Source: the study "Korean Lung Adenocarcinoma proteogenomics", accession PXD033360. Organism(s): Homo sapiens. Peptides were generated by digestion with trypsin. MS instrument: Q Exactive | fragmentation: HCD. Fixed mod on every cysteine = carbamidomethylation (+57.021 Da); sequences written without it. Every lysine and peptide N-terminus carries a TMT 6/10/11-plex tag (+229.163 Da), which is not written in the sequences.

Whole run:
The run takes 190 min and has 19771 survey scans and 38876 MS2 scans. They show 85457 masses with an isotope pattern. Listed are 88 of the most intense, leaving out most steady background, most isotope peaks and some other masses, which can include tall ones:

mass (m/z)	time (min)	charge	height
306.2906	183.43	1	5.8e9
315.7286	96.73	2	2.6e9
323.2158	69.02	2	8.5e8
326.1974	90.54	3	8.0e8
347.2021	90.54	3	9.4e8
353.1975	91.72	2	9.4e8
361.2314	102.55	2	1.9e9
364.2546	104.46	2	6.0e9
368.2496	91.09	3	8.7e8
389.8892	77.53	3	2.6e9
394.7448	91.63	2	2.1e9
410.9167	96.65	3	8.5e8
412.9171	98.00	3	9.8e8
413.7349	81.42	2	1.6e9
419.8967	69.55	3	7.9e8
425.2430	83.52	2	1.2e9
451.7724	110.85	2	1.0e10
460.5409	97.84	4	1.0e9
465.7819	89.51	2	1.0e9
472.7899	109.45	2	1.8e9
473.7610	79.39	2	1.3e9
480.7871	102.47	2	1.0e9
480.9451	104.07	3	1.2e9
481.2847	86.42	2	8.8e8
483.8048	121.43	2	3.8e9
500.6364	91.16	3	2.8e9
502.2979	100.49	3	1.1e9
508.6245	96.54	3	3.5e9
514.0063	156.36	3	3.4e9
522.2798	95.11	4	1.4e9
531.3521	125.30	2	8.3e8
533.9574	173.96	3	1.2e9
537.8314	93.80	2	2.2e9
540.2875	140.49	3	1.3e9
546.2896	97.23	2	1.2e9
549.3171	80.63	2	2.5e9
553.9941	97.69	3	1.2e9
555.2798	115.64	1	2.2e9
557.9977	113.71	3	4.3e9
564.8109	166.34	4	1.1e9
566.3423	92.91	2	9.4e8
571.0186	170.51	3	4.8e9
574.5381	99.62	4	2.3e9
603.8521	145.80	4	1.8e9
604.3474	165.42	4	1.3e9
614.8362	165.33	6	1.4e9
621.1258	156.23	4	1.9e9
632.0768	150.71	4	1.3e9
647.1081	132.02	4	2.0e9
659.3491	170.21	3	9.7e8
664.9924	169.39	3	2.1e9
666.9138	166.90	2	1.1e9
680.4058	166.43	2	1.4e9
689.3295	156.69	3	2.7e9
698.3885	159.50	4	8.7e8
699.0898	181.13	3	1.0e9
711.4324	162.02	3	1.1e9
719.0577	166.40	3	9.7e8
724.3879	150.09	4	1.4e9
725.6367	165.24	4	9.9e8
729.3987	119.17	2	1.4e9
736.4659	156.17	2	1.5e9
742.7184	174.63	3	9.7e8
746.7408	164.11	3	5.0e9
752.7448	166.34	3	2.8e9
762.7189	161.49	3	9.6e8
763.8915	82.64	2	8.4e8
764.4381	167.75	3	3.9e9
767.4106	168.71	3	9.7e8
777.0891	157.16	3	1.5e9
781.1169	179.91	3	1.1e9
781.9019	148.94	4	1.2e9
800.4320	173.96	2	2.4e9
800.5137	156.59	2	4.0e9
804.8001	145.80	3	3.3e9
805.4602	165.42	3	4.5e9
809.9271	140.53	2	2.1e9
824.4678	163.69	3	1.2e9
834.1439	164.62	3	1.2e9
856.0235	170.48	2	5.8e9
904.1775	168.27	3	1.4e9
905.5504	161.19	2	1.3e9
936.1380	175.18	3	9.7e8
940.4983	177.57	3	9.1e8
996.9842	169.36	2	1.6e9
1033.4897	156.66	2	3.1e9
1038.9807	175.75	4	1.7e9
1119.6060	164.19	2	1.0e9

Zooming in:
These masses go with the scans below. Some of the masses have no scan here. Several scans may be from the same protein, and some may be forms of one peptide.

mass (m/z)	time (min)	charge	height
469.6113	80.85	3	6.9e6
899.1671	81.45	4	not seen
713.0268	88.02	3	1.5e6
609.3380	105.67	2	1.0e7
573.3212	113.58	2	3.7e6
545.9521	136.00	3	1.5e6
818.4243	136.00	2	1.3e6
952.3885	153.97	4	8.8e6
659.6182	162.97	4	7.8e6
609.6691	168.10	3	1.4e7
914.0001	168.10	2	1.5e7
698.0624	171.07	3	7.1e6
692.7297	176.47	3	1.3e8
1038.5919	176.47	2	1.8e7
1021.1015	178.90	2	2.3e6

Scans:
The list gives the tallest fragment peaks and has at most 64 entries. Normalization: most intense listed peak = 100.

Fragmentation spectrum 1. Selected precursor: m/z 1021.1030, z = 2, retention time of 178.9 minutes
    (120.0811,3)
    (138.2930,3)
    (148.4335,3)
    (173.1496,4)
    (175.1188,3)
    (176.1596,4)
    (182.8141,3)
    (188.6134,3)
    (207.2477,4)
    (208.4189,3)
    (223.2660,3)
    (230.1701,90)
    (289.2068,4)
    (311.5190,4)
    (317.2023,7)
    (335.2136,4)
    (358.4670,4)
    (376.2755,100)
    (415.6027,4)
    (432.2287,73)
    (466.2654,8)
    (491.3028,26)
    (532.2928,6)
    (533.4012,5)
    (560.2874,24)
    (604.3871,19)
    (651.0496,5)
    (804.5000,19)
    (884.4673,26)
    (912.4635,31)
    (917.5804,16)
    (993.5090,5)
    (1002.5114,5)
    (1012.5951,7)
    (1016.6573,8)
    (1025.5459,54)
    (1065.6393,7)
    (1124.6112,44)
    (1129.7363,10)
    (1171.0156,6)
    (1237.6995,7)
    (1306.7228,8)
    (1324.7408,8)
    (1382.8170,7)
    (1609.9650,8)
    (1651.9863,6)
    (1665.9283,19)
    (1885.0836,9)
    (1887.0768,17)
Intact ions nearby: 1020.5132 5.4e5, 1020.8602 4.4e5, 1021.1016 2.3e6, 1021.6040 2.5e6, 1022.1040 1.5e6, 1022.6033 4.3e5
Interpreted peaks: none made
Match: no confident match

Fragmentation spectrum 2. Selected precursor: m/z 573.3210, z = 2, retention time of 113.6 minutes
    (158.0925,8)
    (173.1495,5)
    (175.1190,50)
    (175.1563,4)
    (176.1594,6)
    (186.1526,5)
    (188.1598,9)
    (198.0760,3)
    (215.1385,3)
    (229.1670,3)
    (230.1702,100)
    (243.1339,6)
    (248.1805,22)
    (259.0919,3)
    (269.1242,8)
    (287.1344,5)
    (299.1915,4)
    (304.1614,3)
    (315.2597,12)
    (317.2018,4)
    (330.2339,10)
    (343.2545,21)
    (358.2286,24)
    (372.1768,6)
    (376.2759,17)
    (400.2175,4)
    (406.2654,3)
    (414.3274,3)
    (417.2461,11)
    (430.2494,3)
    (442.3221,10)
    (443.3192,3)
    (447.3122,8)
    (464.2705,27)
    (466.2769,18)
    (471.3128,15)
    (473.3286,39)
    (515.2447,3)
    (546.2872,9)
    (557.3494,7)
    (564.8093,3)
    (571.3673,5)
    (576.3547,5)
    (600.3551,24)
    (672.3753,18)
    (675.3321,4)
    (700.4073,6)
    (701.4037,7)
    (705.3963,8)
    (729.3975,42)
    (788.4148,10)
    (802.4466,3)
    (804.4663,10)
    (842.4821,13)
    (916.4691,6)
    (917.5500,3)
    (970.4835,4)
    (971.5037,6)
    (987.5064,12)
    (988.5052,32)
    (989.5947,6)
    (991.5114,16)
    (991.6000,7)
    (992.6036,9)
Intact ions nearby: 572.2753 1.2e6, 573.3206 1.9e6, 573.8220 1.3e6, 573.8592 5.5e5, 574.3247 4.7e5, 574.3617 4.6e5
Interpreted peaks: y1 +R = 175.1190 | y2 +E = 304.1614 | y3 +L = 417.2461 | y4 +E = 546.2872 | y5 +E = 675.3321 | y6 +L = 788.4148 | b1 +Q = 358.2286 | b2 +L = 471.3128 | b3 +E = 600.3551 | b4 +E = 729.3975 | b5 +L = 842.4821 | y1-NH3 = 158.0925 | y2-NH3 = 287.1344 | y3-NH3 = 400.2175 | a1 = 330.2339 | a2 = 443.3192 | a4 = 701.4037 | precursor-NH3^2 = 564.8093 | internal LEE = 372.1768 | intact tag = 230.1702
Match: QLEELER
Confidence: more likely than not, 70%
Runners-up: QIEEIER (less likely, 25%)
Mass alone cannot separate the I and L versions.

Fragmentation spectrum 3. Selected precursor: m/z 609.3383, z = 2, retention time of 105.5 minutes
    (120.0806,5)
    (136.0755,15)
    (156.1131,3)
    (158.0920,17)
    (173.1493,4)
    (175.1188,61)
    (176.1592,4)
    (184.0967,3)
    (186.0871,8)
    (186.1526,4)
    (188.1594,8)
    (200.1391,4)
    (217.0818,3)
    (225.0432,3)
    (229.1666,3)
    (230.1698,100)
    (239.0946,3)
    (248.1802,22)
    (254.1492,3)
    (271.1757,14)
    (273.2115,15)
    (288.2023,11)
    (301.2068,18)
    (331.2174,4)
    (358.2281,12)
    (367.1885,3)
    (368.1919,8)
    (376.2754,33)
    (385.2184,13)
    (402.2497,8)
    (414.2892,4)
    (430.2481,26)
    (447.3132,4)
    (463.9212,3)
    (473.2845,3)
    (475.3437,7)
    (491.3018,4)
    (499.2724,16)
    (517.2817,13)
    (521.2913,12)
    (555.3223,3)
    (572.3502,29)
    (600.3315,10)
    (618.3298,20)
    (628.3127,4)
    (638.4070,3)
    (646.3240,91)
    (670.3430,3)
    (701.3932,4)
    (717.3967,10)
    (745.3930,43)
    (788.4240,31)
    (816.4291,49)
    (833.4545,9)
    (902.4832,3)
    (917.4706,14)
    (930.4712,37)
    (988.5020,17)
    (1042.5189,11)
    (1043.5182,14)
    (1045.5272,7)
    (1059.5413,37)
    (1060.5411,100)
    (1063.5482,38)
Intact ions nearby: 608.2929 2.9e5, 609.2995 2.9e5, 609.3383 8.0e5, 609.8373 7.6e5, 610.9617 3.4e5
Interpreted peaks: y1 +R = 175.1188 | y2 +L = 288.2023 | y3 +N = 402.2497 | y4 +A = 473.2845 | y5 +V = 572.3502 | y6 +E = 701.3932 | y7 +S = 788.4240 | y8 +E = 917.4706 | b1 +A = 301.2068 | b2 +E = 430.2481 | b3 +S = 517.2817 | b4 +E = 646.3240 | b5 +V = 745.3930 | b6 +A = 816.4291 | b7 +N = 930.4712 | y1-NH3 = 158.0920 | y2-NH3 = 271.1757 | y3-NH3 = 385.2184 | y5-NH3 = 555.3223 | b3-H2O = 499.2724 | b4-H2O = 628.3127 | a1 = 273.2115 | a4 = 618.3298 | a5 = 717.3967 | a7 = 902.4832 | precursor-H2O^2 = 600.3315 | internal AN = 186.0871 | internal ES = 217.0818 | intact tag = 230.1698
Match: AESEVANLR
Confidence: almost certain, 99%
Runners-up: -

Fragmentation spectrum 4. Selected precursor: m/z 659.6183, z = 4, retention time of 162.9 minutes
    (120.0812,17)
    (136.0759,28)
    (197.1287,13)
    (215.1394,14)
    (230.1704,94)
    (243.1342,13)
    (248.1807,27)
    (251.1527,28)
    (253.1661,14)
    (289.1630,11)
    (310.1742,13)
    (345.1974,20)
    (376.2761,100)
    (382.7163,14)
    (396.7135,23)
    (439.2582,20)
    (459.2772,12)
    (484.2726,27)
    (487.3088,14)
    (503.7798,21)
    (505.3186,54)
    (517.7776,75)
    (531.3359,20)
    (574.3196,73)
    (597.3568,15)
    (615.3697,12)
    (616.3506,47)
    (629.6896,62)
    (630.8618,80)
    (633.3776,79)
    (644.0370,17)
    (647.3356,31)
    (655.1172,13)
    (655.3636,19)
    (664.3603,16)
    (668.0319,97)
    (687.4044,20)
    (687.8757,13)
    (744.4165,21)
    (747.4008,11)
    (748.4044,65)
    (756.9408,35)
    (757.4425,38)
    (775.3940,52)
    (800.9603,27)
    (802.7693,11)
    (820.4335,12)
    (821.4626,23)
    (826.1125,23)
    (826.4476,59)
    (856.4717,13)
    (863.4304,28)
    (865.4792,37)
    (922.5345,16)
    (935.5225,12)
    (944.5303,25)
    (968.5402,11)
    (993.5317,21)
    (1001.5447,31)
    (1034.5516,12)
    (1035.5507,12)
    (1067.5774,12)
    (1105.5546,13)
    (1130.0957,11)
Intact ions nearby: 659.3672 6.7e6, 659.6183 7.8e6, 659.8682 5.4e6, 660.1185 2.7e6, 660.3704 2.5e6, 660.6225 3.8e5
Interpreted peaks: y1 +K = 376.2761 | y2 +E = 505.3186 | y2^2 = 253.1661 | y3 +Q = 633.3776 | y4 +D = 748.4044 | y5 +D = 863.4304 | y7 +EL = 1105.5546 | y9^2 +LR = 687.8757 | y10^2 +L = 744.4165 | y11^2 +L = 800.9603 | y12^2 +E = 865.4792 | y15^2 +YQI = 1067.5774 | b1 +D = 345.1974 | b2^2 +R = 251.1527 | b3 +Y = 664.3603 | b4^2 +Q = 396.7135 | b6 +IE = 1034.5516 | b6^2 = 517.7776 | b7^2 +L = 574.3196 | b8^2 +L = 630.8618 | b9^2 +L = 687.4044 | b13^3 = 629.6896 | b14^2 +D = 1001.5447 | b14^3 = 668.0319 | b16^2 +QE = 1130.0957 | y2-H2O = 487.3088 | y3-H2O = 615.3697 | y3-NH3 = 616.3506 | y12-H2O^2 = 856.4717 | b2-NH3 = 484.2726 | b3-NH3 = 647.3356 | b4-NH3 = 775.3940 | b10-NH3^2 = 756.9408 | b11-NH3^2 = 821.4626 | b13-NH3^2 = 935.5225 | precursor-NH3^4 = 655.1172 | internal IE-CO = 215.1394 | internal IE = 243.1342 | imm Y = 136.0759 | intact tag = 230.1704 | precursor-NH3^4+i = 655.3636 | b10-NH3^2+i = 757.4425 | b6+i = 1035.5507
Match: DRYQIELLLRELDDQEK via the M+1 peak
Confidence: almost certain, 99%
Runners-up: -

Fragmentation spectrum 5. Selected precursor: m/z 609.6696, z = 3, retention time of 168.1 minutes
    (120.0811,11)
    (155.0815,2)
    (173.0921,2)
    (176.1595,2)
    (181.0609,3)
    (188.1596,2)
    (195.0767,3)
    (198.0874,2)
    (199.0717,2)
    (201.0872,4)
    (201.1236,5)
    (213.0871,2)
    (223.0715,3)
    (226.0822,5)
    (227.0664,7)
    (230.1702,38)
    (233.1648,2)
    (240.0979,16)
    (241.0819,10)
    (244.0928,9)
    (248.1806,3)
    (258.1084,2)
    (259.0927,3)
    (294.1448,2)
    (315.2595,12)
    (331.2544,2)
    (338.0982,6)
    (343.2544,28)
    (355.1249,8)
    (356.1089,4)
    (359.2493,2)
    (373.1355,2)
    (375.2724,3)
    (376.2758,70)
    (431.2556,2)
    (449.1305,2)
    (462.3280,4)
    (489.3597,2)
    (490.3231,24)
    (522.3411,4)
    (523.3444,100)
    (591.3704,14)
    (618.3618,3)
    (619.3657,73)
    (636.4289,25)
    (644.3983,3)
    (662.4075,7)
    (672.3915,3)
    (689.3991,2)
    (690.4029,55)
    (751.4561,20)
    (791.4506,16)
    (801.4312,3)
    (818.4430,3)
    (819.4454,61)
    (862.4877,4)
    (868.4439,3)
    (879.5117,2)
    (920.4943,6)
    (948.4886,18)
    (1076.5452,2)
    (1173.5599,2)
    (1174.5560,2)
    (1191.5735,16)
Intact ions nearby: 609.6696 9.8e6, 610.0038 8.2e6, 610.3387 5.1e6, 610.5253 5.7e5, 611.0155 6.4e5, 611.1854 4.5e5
Interpreted peaks: y1 +K = 376.2758 | y2 +F = 523.3444 | y3 +L = 636.4289 | y4 +D = 751.4561 | y5 +Q = 879.5117 | b1 +L = 343.2544 | b2 +F = 490.3231 | b3 +E = 619.3657 | b4 +A = 690.4029 | b5 +E = 819.4454 | b6 +E = 948.4886 | b7 +Q = 1076.5452 | b8 +D = 1191.5735 | y1-NH3 = 359.2493 | y5-NH3 = 862.4877 | y5-H2O^2 = 431.2556 | b4-H2O = 672.3915 | b5-H2O = 801.4312 | b8-H2O = 1173.5599 | b8-NH3 = 1174.5560 | a1 = 315.2595 | a2 = 462.3280 | a3 = 591.3704 | a4 = 662.4075 | a5 = 791.4506 | a6 = 920.4943 | internal EA-CO = 173.0921 | internal EA = 201.0872 | internal EQ-H2O = 240.0979 | internal EE-H2O = 241.0819 | internal QD = 244.0928 | internal EQ = 258.1084 | internal EE = 259.0927 | internal EQD-H2O = 355.1249 | internal EQD = 373.1355 | imm F = 120.0811 | intact tag = 230.1702
Match: LFEAEEQDLFK
Confidence: almost certain, 99%
Runners-up: -

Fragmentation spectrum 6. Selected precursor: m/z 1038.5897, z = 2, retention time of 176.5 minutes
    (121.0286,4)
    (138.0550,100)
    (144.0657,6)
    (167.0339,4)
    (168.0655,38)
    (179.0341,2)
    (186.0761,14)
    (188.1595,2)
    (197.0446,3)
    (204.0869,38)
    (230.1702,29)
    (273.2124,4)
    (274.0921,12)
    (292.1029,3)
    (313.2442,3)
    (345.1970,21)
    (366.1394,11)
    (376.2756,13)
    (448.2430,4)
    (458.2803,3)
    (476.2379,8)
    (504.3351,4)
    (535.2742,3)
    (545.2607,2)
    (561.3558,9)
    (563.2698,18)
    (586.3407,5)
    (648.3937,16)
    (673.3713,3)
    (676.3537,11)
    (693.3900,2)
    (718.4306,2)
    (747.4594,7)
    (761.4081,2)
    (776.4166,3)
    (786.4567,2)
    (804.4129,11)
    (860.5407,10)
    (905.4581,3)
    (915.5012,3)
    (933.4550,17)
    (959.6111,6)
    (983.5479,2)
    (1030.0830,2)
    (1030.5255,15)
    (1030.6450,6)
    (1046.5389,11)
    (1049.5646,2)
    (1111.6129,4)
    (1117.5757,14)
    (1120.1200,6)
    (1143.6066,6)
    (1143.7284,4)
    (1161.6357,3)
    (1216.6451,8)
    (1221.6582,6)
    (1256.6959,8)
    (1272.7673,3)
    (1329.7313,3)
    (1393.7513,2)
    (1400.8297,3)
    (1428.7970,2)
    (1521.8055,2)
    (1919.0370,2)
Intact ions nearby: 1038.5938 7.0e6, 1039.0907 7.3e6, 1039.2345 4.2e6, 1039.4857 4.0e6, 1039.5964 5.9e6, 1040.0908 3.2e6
Interpreted peaks: y1 +K = 376.2756 | y2 +Q = 504.3351 | y3 +G = 561.3558 | y4 +S = 648.3937 | y5 +V = 747.4594 | y6 +L = 860.5407 | y7 +V = 959.6111 | y8 +A = 1030.6450 | y9 +L = 1143.7284 | y10 +E = 1272.7673 | y11 +Q = 1400.8297 | b1 +D = 345.1970 | b2 +M = 476.2379 | b3 +S = 563.2698 | b4 +I = 676.3537 | b5 +Q = 804.4129 | b6 +E = 933.4550 | b7 +L = 1046.5389 | b8 +A = 1117.5757 | b9 +V = 1216.6451 | b10 +L = 1329.7313 | b11 +V = 1428.7970 | b3-H2O = 545.2607 | a2 = 448.2430 | a3 = 535.2742 | a5 = 776.4166 | a6 = 905.4581 | precursor-NH3^2 = 1030.0830 | intact tag = 230.1702
Match: DMSIQELAVLVSGQK
Confidence: almost certain, 99%
Runners-up: -

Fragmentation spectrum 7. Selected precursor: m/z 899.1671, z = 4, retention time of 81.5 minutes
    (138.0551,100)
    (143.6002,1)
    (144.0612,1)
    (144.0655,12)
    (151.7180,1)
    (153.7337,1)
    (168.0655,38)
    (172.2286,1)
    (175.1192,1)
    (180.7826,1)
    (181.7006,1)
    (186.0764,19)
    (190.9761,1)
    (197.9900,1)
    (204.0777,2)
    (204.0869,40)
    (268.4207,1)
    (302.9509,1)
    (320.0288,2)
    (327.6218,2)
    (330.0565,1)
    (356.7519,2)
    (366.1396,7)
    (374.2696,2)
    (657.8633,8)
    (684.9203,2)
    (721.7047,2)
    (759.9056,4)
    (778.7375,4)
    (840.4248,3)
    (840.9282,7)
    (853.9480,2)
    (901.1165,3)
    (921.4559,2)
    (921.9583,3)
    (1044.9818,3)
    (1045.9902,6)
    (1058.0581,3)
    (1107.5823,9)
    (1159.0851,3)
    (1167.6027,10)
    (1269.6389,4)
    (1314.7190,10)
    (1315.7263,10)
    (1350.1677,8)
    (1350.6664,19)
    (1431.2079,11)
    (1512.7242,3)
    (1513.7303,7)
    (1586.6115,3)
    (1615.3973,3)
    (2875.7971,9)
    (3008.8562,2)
Interpreted peaks: none made
Match: unidentified

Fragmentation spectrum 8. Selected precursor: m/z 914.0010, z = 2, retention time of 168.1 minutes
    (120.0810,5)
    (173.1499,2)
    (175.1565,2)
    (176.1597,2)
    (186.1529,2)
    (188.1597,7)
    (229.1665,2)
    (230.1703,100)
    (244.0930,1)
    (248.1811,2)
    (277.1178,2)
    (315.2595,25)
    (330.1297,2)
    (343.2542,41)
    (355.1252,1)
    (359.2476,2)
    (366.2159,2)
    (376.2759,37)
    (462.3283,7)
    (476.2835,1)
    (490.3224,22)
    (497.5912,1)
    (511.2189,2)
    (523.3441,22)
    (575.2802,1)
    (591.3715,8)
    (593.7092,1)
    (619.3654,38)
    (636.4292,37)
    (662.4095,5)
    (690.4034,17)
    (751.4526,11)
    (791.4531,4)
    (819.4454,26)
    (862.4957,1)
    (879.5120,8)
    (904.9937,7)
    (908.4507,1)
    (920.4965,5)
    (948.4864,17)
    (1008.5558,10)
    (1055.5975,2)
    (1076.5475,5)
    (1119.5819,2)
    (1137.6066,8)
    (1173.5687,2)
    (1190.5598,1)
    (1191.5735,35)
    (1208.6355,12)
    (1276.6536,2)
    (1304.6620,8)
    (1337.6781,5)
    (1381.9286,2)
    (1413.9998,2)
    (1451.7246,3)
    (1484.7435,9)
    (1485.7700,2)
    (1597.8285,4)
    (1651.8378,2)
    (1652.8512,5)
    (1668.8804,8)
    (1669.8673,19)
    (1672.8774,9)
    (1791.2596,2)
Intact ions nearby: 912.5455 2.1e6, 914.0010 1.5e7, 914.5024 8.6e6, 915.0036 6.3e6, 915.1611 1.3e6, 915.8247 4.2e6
The same neutral mass as scan 5, at another charge and at about the same time. Shared peaks include that scan's b6, b7, b8, y1, y2, y3, y4 and y5.
Interpreted peaks: y1 +K = 376.2759 | y2 +F = 523.3441 | y3 +L = 636.4292 | y4 +D = 751.4526 | y5 +Q = 879.5120 | y6 +E = 1008.5558 | y7 +E = 1137.6066 | y8 +A = 1208.6355 | y9 +E = 1337.6781 | y10 +F = 1484.7435 | b1 +L = 343.2542 | b2 +F = 490.3224 | b3 +E = 619.3654 | b4 +A = 690.4034 | b5 +E = 819.4454 | b6 +E = 948.4864 | b7 +Q = 1076.5475 | b8 +D = 1191.5735 | b9 +L = 1304.6620 | b10 +F = 1451.7246 | y1-NH3 = 359.2476 | y7-H2O = 1119.5819 | b8-H2O = 1173.5687 | a1 = 315.2595 | a2 = 462.3283 | a3 = 591.3715 | a4 = 662.4095 | a5 = 791.4531 | a6 = 920.4965 | a9 = 1276.6536 | precursor-H2O^2 = 904.9937 | internal QD = 244.0930 | internal FE = 277.1178 | internal EAE = 330.1297 | imm F = 120.0810 | intact tag = 230.1703
Match: LFEAEEQDLFK
Confidence: almost certain, 99%
Runners-up: -

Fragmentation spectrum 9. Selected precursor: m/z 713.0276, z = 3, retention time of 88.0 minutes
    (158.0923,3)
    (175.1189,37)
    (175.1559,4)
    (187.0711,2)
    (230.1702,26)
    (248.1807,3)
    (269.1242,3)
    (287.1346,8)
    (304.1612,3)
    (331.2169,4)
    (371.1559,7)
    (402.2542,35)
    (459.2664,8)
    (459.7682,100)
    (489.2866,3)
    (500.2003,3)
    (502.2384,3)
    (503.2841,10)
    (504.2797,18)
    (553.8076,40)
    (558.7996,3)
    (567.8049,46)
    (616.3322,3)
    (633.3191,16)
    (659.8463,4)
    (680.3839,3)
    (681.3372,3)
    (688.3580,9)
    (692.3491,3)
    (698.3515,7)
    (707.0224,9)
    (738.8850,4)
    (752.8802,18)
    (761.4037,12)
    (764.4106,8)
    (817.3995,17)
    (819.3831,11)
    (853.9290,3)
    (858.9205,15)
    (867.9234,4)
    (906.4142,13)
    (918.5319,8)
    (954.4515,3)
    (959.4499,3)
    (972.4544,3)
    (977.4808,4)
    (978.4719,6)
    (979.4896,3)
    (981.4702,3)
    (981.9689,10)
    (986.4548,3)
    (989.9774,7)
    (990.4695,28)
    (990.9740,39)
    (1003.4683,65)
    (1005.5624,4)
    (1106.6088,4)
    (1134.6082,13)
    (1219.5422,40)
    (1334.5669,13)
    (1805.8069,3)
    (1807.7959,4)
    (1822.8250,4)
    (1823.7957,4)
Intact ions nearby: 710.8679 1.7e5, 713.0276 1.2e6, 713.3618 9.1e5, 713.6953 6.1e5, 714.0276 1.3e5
Interpreted peaks: y1 +R = 175.1189 | y2 +E = 304.1612 | y4 +TV = 504.2797 | y5 +E = 633.3191 | y7 +GE = 819.3831 | y8 +S = 906.4142 | y9 +P = 1003.4683 | y9^2 = 502.2384 | y11 +SE = 1219.5422 | y12 +D = 1334.5669 | b1 +T = 331.2169 | b3^2 +KD = 402.2542 | b4 +D = 918.5319 | b4^2 = 459.7682 | b5 +S = 1005.5624 | b5^2 = 503.2841 | b6 +E = 1134.6082 | b6^2 = 567.8049 | b7^2 +P = 616.3322 | b8^2 +S = 659.8463 | b9^2 +G = 688.3580 | b10^2 +E = 752.8802 | b11^2 +E = 817.3995 | b12^2 +T = 867.9234 | y1-NH3 = 158.0923 | y2-NH3 = 287.1346 | b6-H2O^2 = 558.7996 | b12-H2O^2 = 858.9205 | a6 = 1106.6088 | precursor-H2O^3 = 707.0224 | internal GE = 187.0711 | internal EPSG = 371.1559 | internal PSGEE = 500.2003 | intact tag = 230.1702
Match: TKDDSEPSGEETVER
Confidence: almost certain, 99%
Runners-up: -

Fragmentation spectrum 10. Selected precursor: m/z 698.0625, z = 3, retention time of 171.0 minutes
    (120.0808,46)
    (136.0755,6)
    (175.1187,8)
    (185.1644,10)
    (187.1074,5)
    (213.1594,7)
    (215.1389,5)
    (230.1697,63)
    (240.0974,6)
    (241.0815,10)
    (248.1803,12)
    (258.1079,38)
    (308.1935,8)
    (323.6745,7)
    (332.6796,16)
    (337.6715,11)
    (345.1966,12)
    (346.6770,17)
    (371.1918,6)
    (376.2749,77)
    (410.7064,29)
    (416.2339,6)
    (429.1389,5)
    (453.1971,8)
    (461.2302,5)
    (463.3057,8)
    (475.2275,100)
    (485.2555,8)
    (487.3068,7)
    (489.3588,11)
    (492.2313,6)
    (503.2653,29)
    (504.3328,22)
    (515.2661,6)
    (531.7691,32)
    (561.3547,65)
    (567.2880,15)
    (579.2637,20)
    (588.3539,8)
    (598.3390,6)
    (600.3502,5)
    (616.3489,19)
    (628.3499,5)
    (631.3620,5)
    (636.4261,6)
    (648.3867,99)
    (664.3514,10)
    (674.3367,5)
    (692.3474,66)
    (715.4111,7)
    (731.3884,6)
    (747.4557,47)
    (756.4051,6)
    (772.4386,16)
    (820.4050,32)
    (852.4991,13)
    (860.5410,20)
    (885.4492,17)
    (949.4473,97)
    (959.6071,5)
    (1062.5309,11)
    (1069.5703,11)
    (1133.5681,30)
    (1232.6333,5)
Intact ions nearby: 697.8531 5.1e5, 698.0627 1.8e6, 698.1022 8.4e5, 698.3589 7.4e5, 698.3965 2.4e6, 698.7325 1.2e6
Compared with scan 6, the neutral mass is about 16.00 Da heavier. Shared peaks include scan 6's b1, y1, y2, y3, y4, y5, y6 and y7. Shifted by that mass: that scan's b2 to 492.2313, b3 to 579.2637, b4 to 692.3474, b5 to 820.4050, b6 to 949.4473.
Interpreted peaks: y1 +K = 376.2749 | y2 +Q = 504.3328 | y3 +G = 561.3547 | y4 +S = 648.3867 | y5 +V = 747.4557 | y6 +L = 860.5410 | y7 +V = 959.6071 | b1 +D = 345.1966 | b2 +M(ox) = 492.2313 | b3 +S = 579.2637 | b4 +I = 692.3474 | b5 +Q = 820.4050 | b6 +E = 949.4473 | b7 +L = 1062.5309 | b8 +A = 1133.5681 | b9 +V = 1232.6333 | y2-NH3 = 487.3068 | y4-NH3 = 631.3620 | b3-CH4SO = 515.2661 | b4-CH4SO = 628.3499 | b4-H2O = 674.3367 | b5-CH4SO = 756.4051 | b6-CH4SO = 885.4492 | b8-CH4SO = 1069.5703 | a4 = 664.3514 | internal VL-CO = 185.1644 | internal VS = 187.1074 | internal VL = 213.1594 | internal QE-H2O = 240.0974 | internal QE = 258.1079 | internal IQE = 371.1918 | intact tag = 230.1697
Match: DM(ox)SIQELAVLVSGQK
Confidence: almost certain, 99%
Runners-up: -

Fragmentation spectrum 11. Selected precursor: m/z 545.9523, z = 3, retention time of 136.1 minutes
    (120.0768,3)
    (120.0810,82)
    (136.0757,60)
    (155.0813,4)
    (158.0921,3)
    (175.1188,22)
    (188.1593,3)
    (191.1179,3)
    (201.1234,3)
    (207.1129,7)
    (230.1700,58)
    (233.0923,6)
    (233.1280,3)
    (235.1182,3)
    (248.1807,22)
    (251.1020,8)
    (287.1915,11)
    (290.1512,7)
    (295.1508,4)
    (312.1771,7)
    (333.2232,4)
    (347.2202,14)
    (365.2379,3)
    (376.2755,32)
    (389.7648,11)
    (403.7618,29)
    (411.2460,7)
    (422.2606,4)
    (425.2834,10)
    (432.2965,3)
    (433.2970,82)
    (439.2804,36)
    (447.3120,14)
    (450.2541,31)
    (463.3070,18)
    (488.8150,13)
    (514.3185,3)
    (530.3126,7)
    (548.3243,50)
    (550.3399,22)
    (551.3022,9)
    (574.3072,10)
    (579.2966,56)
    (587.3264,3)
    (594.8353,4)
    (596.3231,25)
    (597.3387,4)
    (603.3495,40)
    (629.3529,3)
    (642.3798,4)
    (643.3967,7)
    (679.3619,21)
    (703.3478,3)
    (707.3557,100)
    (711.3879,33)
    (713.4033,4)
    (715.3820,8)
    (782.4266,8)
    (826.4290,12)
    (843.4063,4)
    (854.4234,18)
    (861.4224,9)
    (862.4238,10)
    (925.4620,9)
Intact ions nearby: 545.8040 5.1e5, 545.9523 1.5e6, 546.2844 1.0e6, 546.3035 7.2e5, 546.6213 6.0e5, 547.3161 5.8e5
Interpreted peaks: y1 +K = 376.2755 | y2 +G = 433.2970 | y3 +D = 548.3243 | y4 +Y = 711.3879 | y5 +A = 782.4266 | b1 +G = 287.1915 | b2 +Y = 450.2541 | b3 +E = 579.2966 | b4 +Q = 707.3557 | b5 +F = 854.4234 | b6 +A = 925.4620 | y3-H2O = 530.3126 | a2 = 422.2606 | a3 = 551.3022 | a4 = 679.3619 | a5 = 826.4290 | imm F = 120.0810 | imm Y = 136.0757 | intact tag = 230.1700
Match: GYEQFAYDGK
Confidence: almost certain, 99%
Runners-up: -

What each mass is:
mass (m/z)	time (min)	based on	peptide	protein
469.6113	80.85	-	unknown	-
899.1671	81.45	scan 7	unknown	-
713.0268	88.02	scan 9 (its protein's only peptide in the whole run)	TKDDSEPSGEETVER	IRAG2 (rests on one peptide)
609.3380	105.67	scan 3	AESEVANLR	PPL
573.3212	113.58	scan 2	QLEELER (I or L uncertain)	PPL (or a close relative)
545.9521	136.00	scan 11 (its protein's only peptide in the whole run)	GYEQFAYDGK	HLA-E (rests on one peptide)
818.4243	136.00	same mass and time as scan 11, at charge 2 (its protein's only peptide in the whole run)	GYEQFAYDGK	HLA-E (rests on one peptide)
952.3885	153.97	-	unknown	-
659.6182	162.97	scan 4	DRYQIELLLRELDDQEK via the M+1 peak	PPL
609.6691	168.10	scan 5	LFEAEEQDLFK	EHD1
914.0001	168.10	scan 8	LFEAEEQDLFK	EHD1
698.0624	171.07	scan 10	DM(ox)SIQELAVLVSGQK	PPL
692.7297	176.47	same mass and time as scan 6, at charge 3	DMSIQELAVLVSGQK	PPL
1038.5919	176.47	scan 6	DMSIQELAVLVSGQK	PPL
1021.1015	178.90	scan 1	unknown	-

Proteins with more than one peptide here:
- Scans 2, 3, 4, 6 and 10: 4 peptides of Periplakin (PPL, O60437). These scans cover residues 353-369, 1184-1192, 1402-1408 and 1742-1756 of its 1756 residues. 1 of the peptides could also come from a close relative.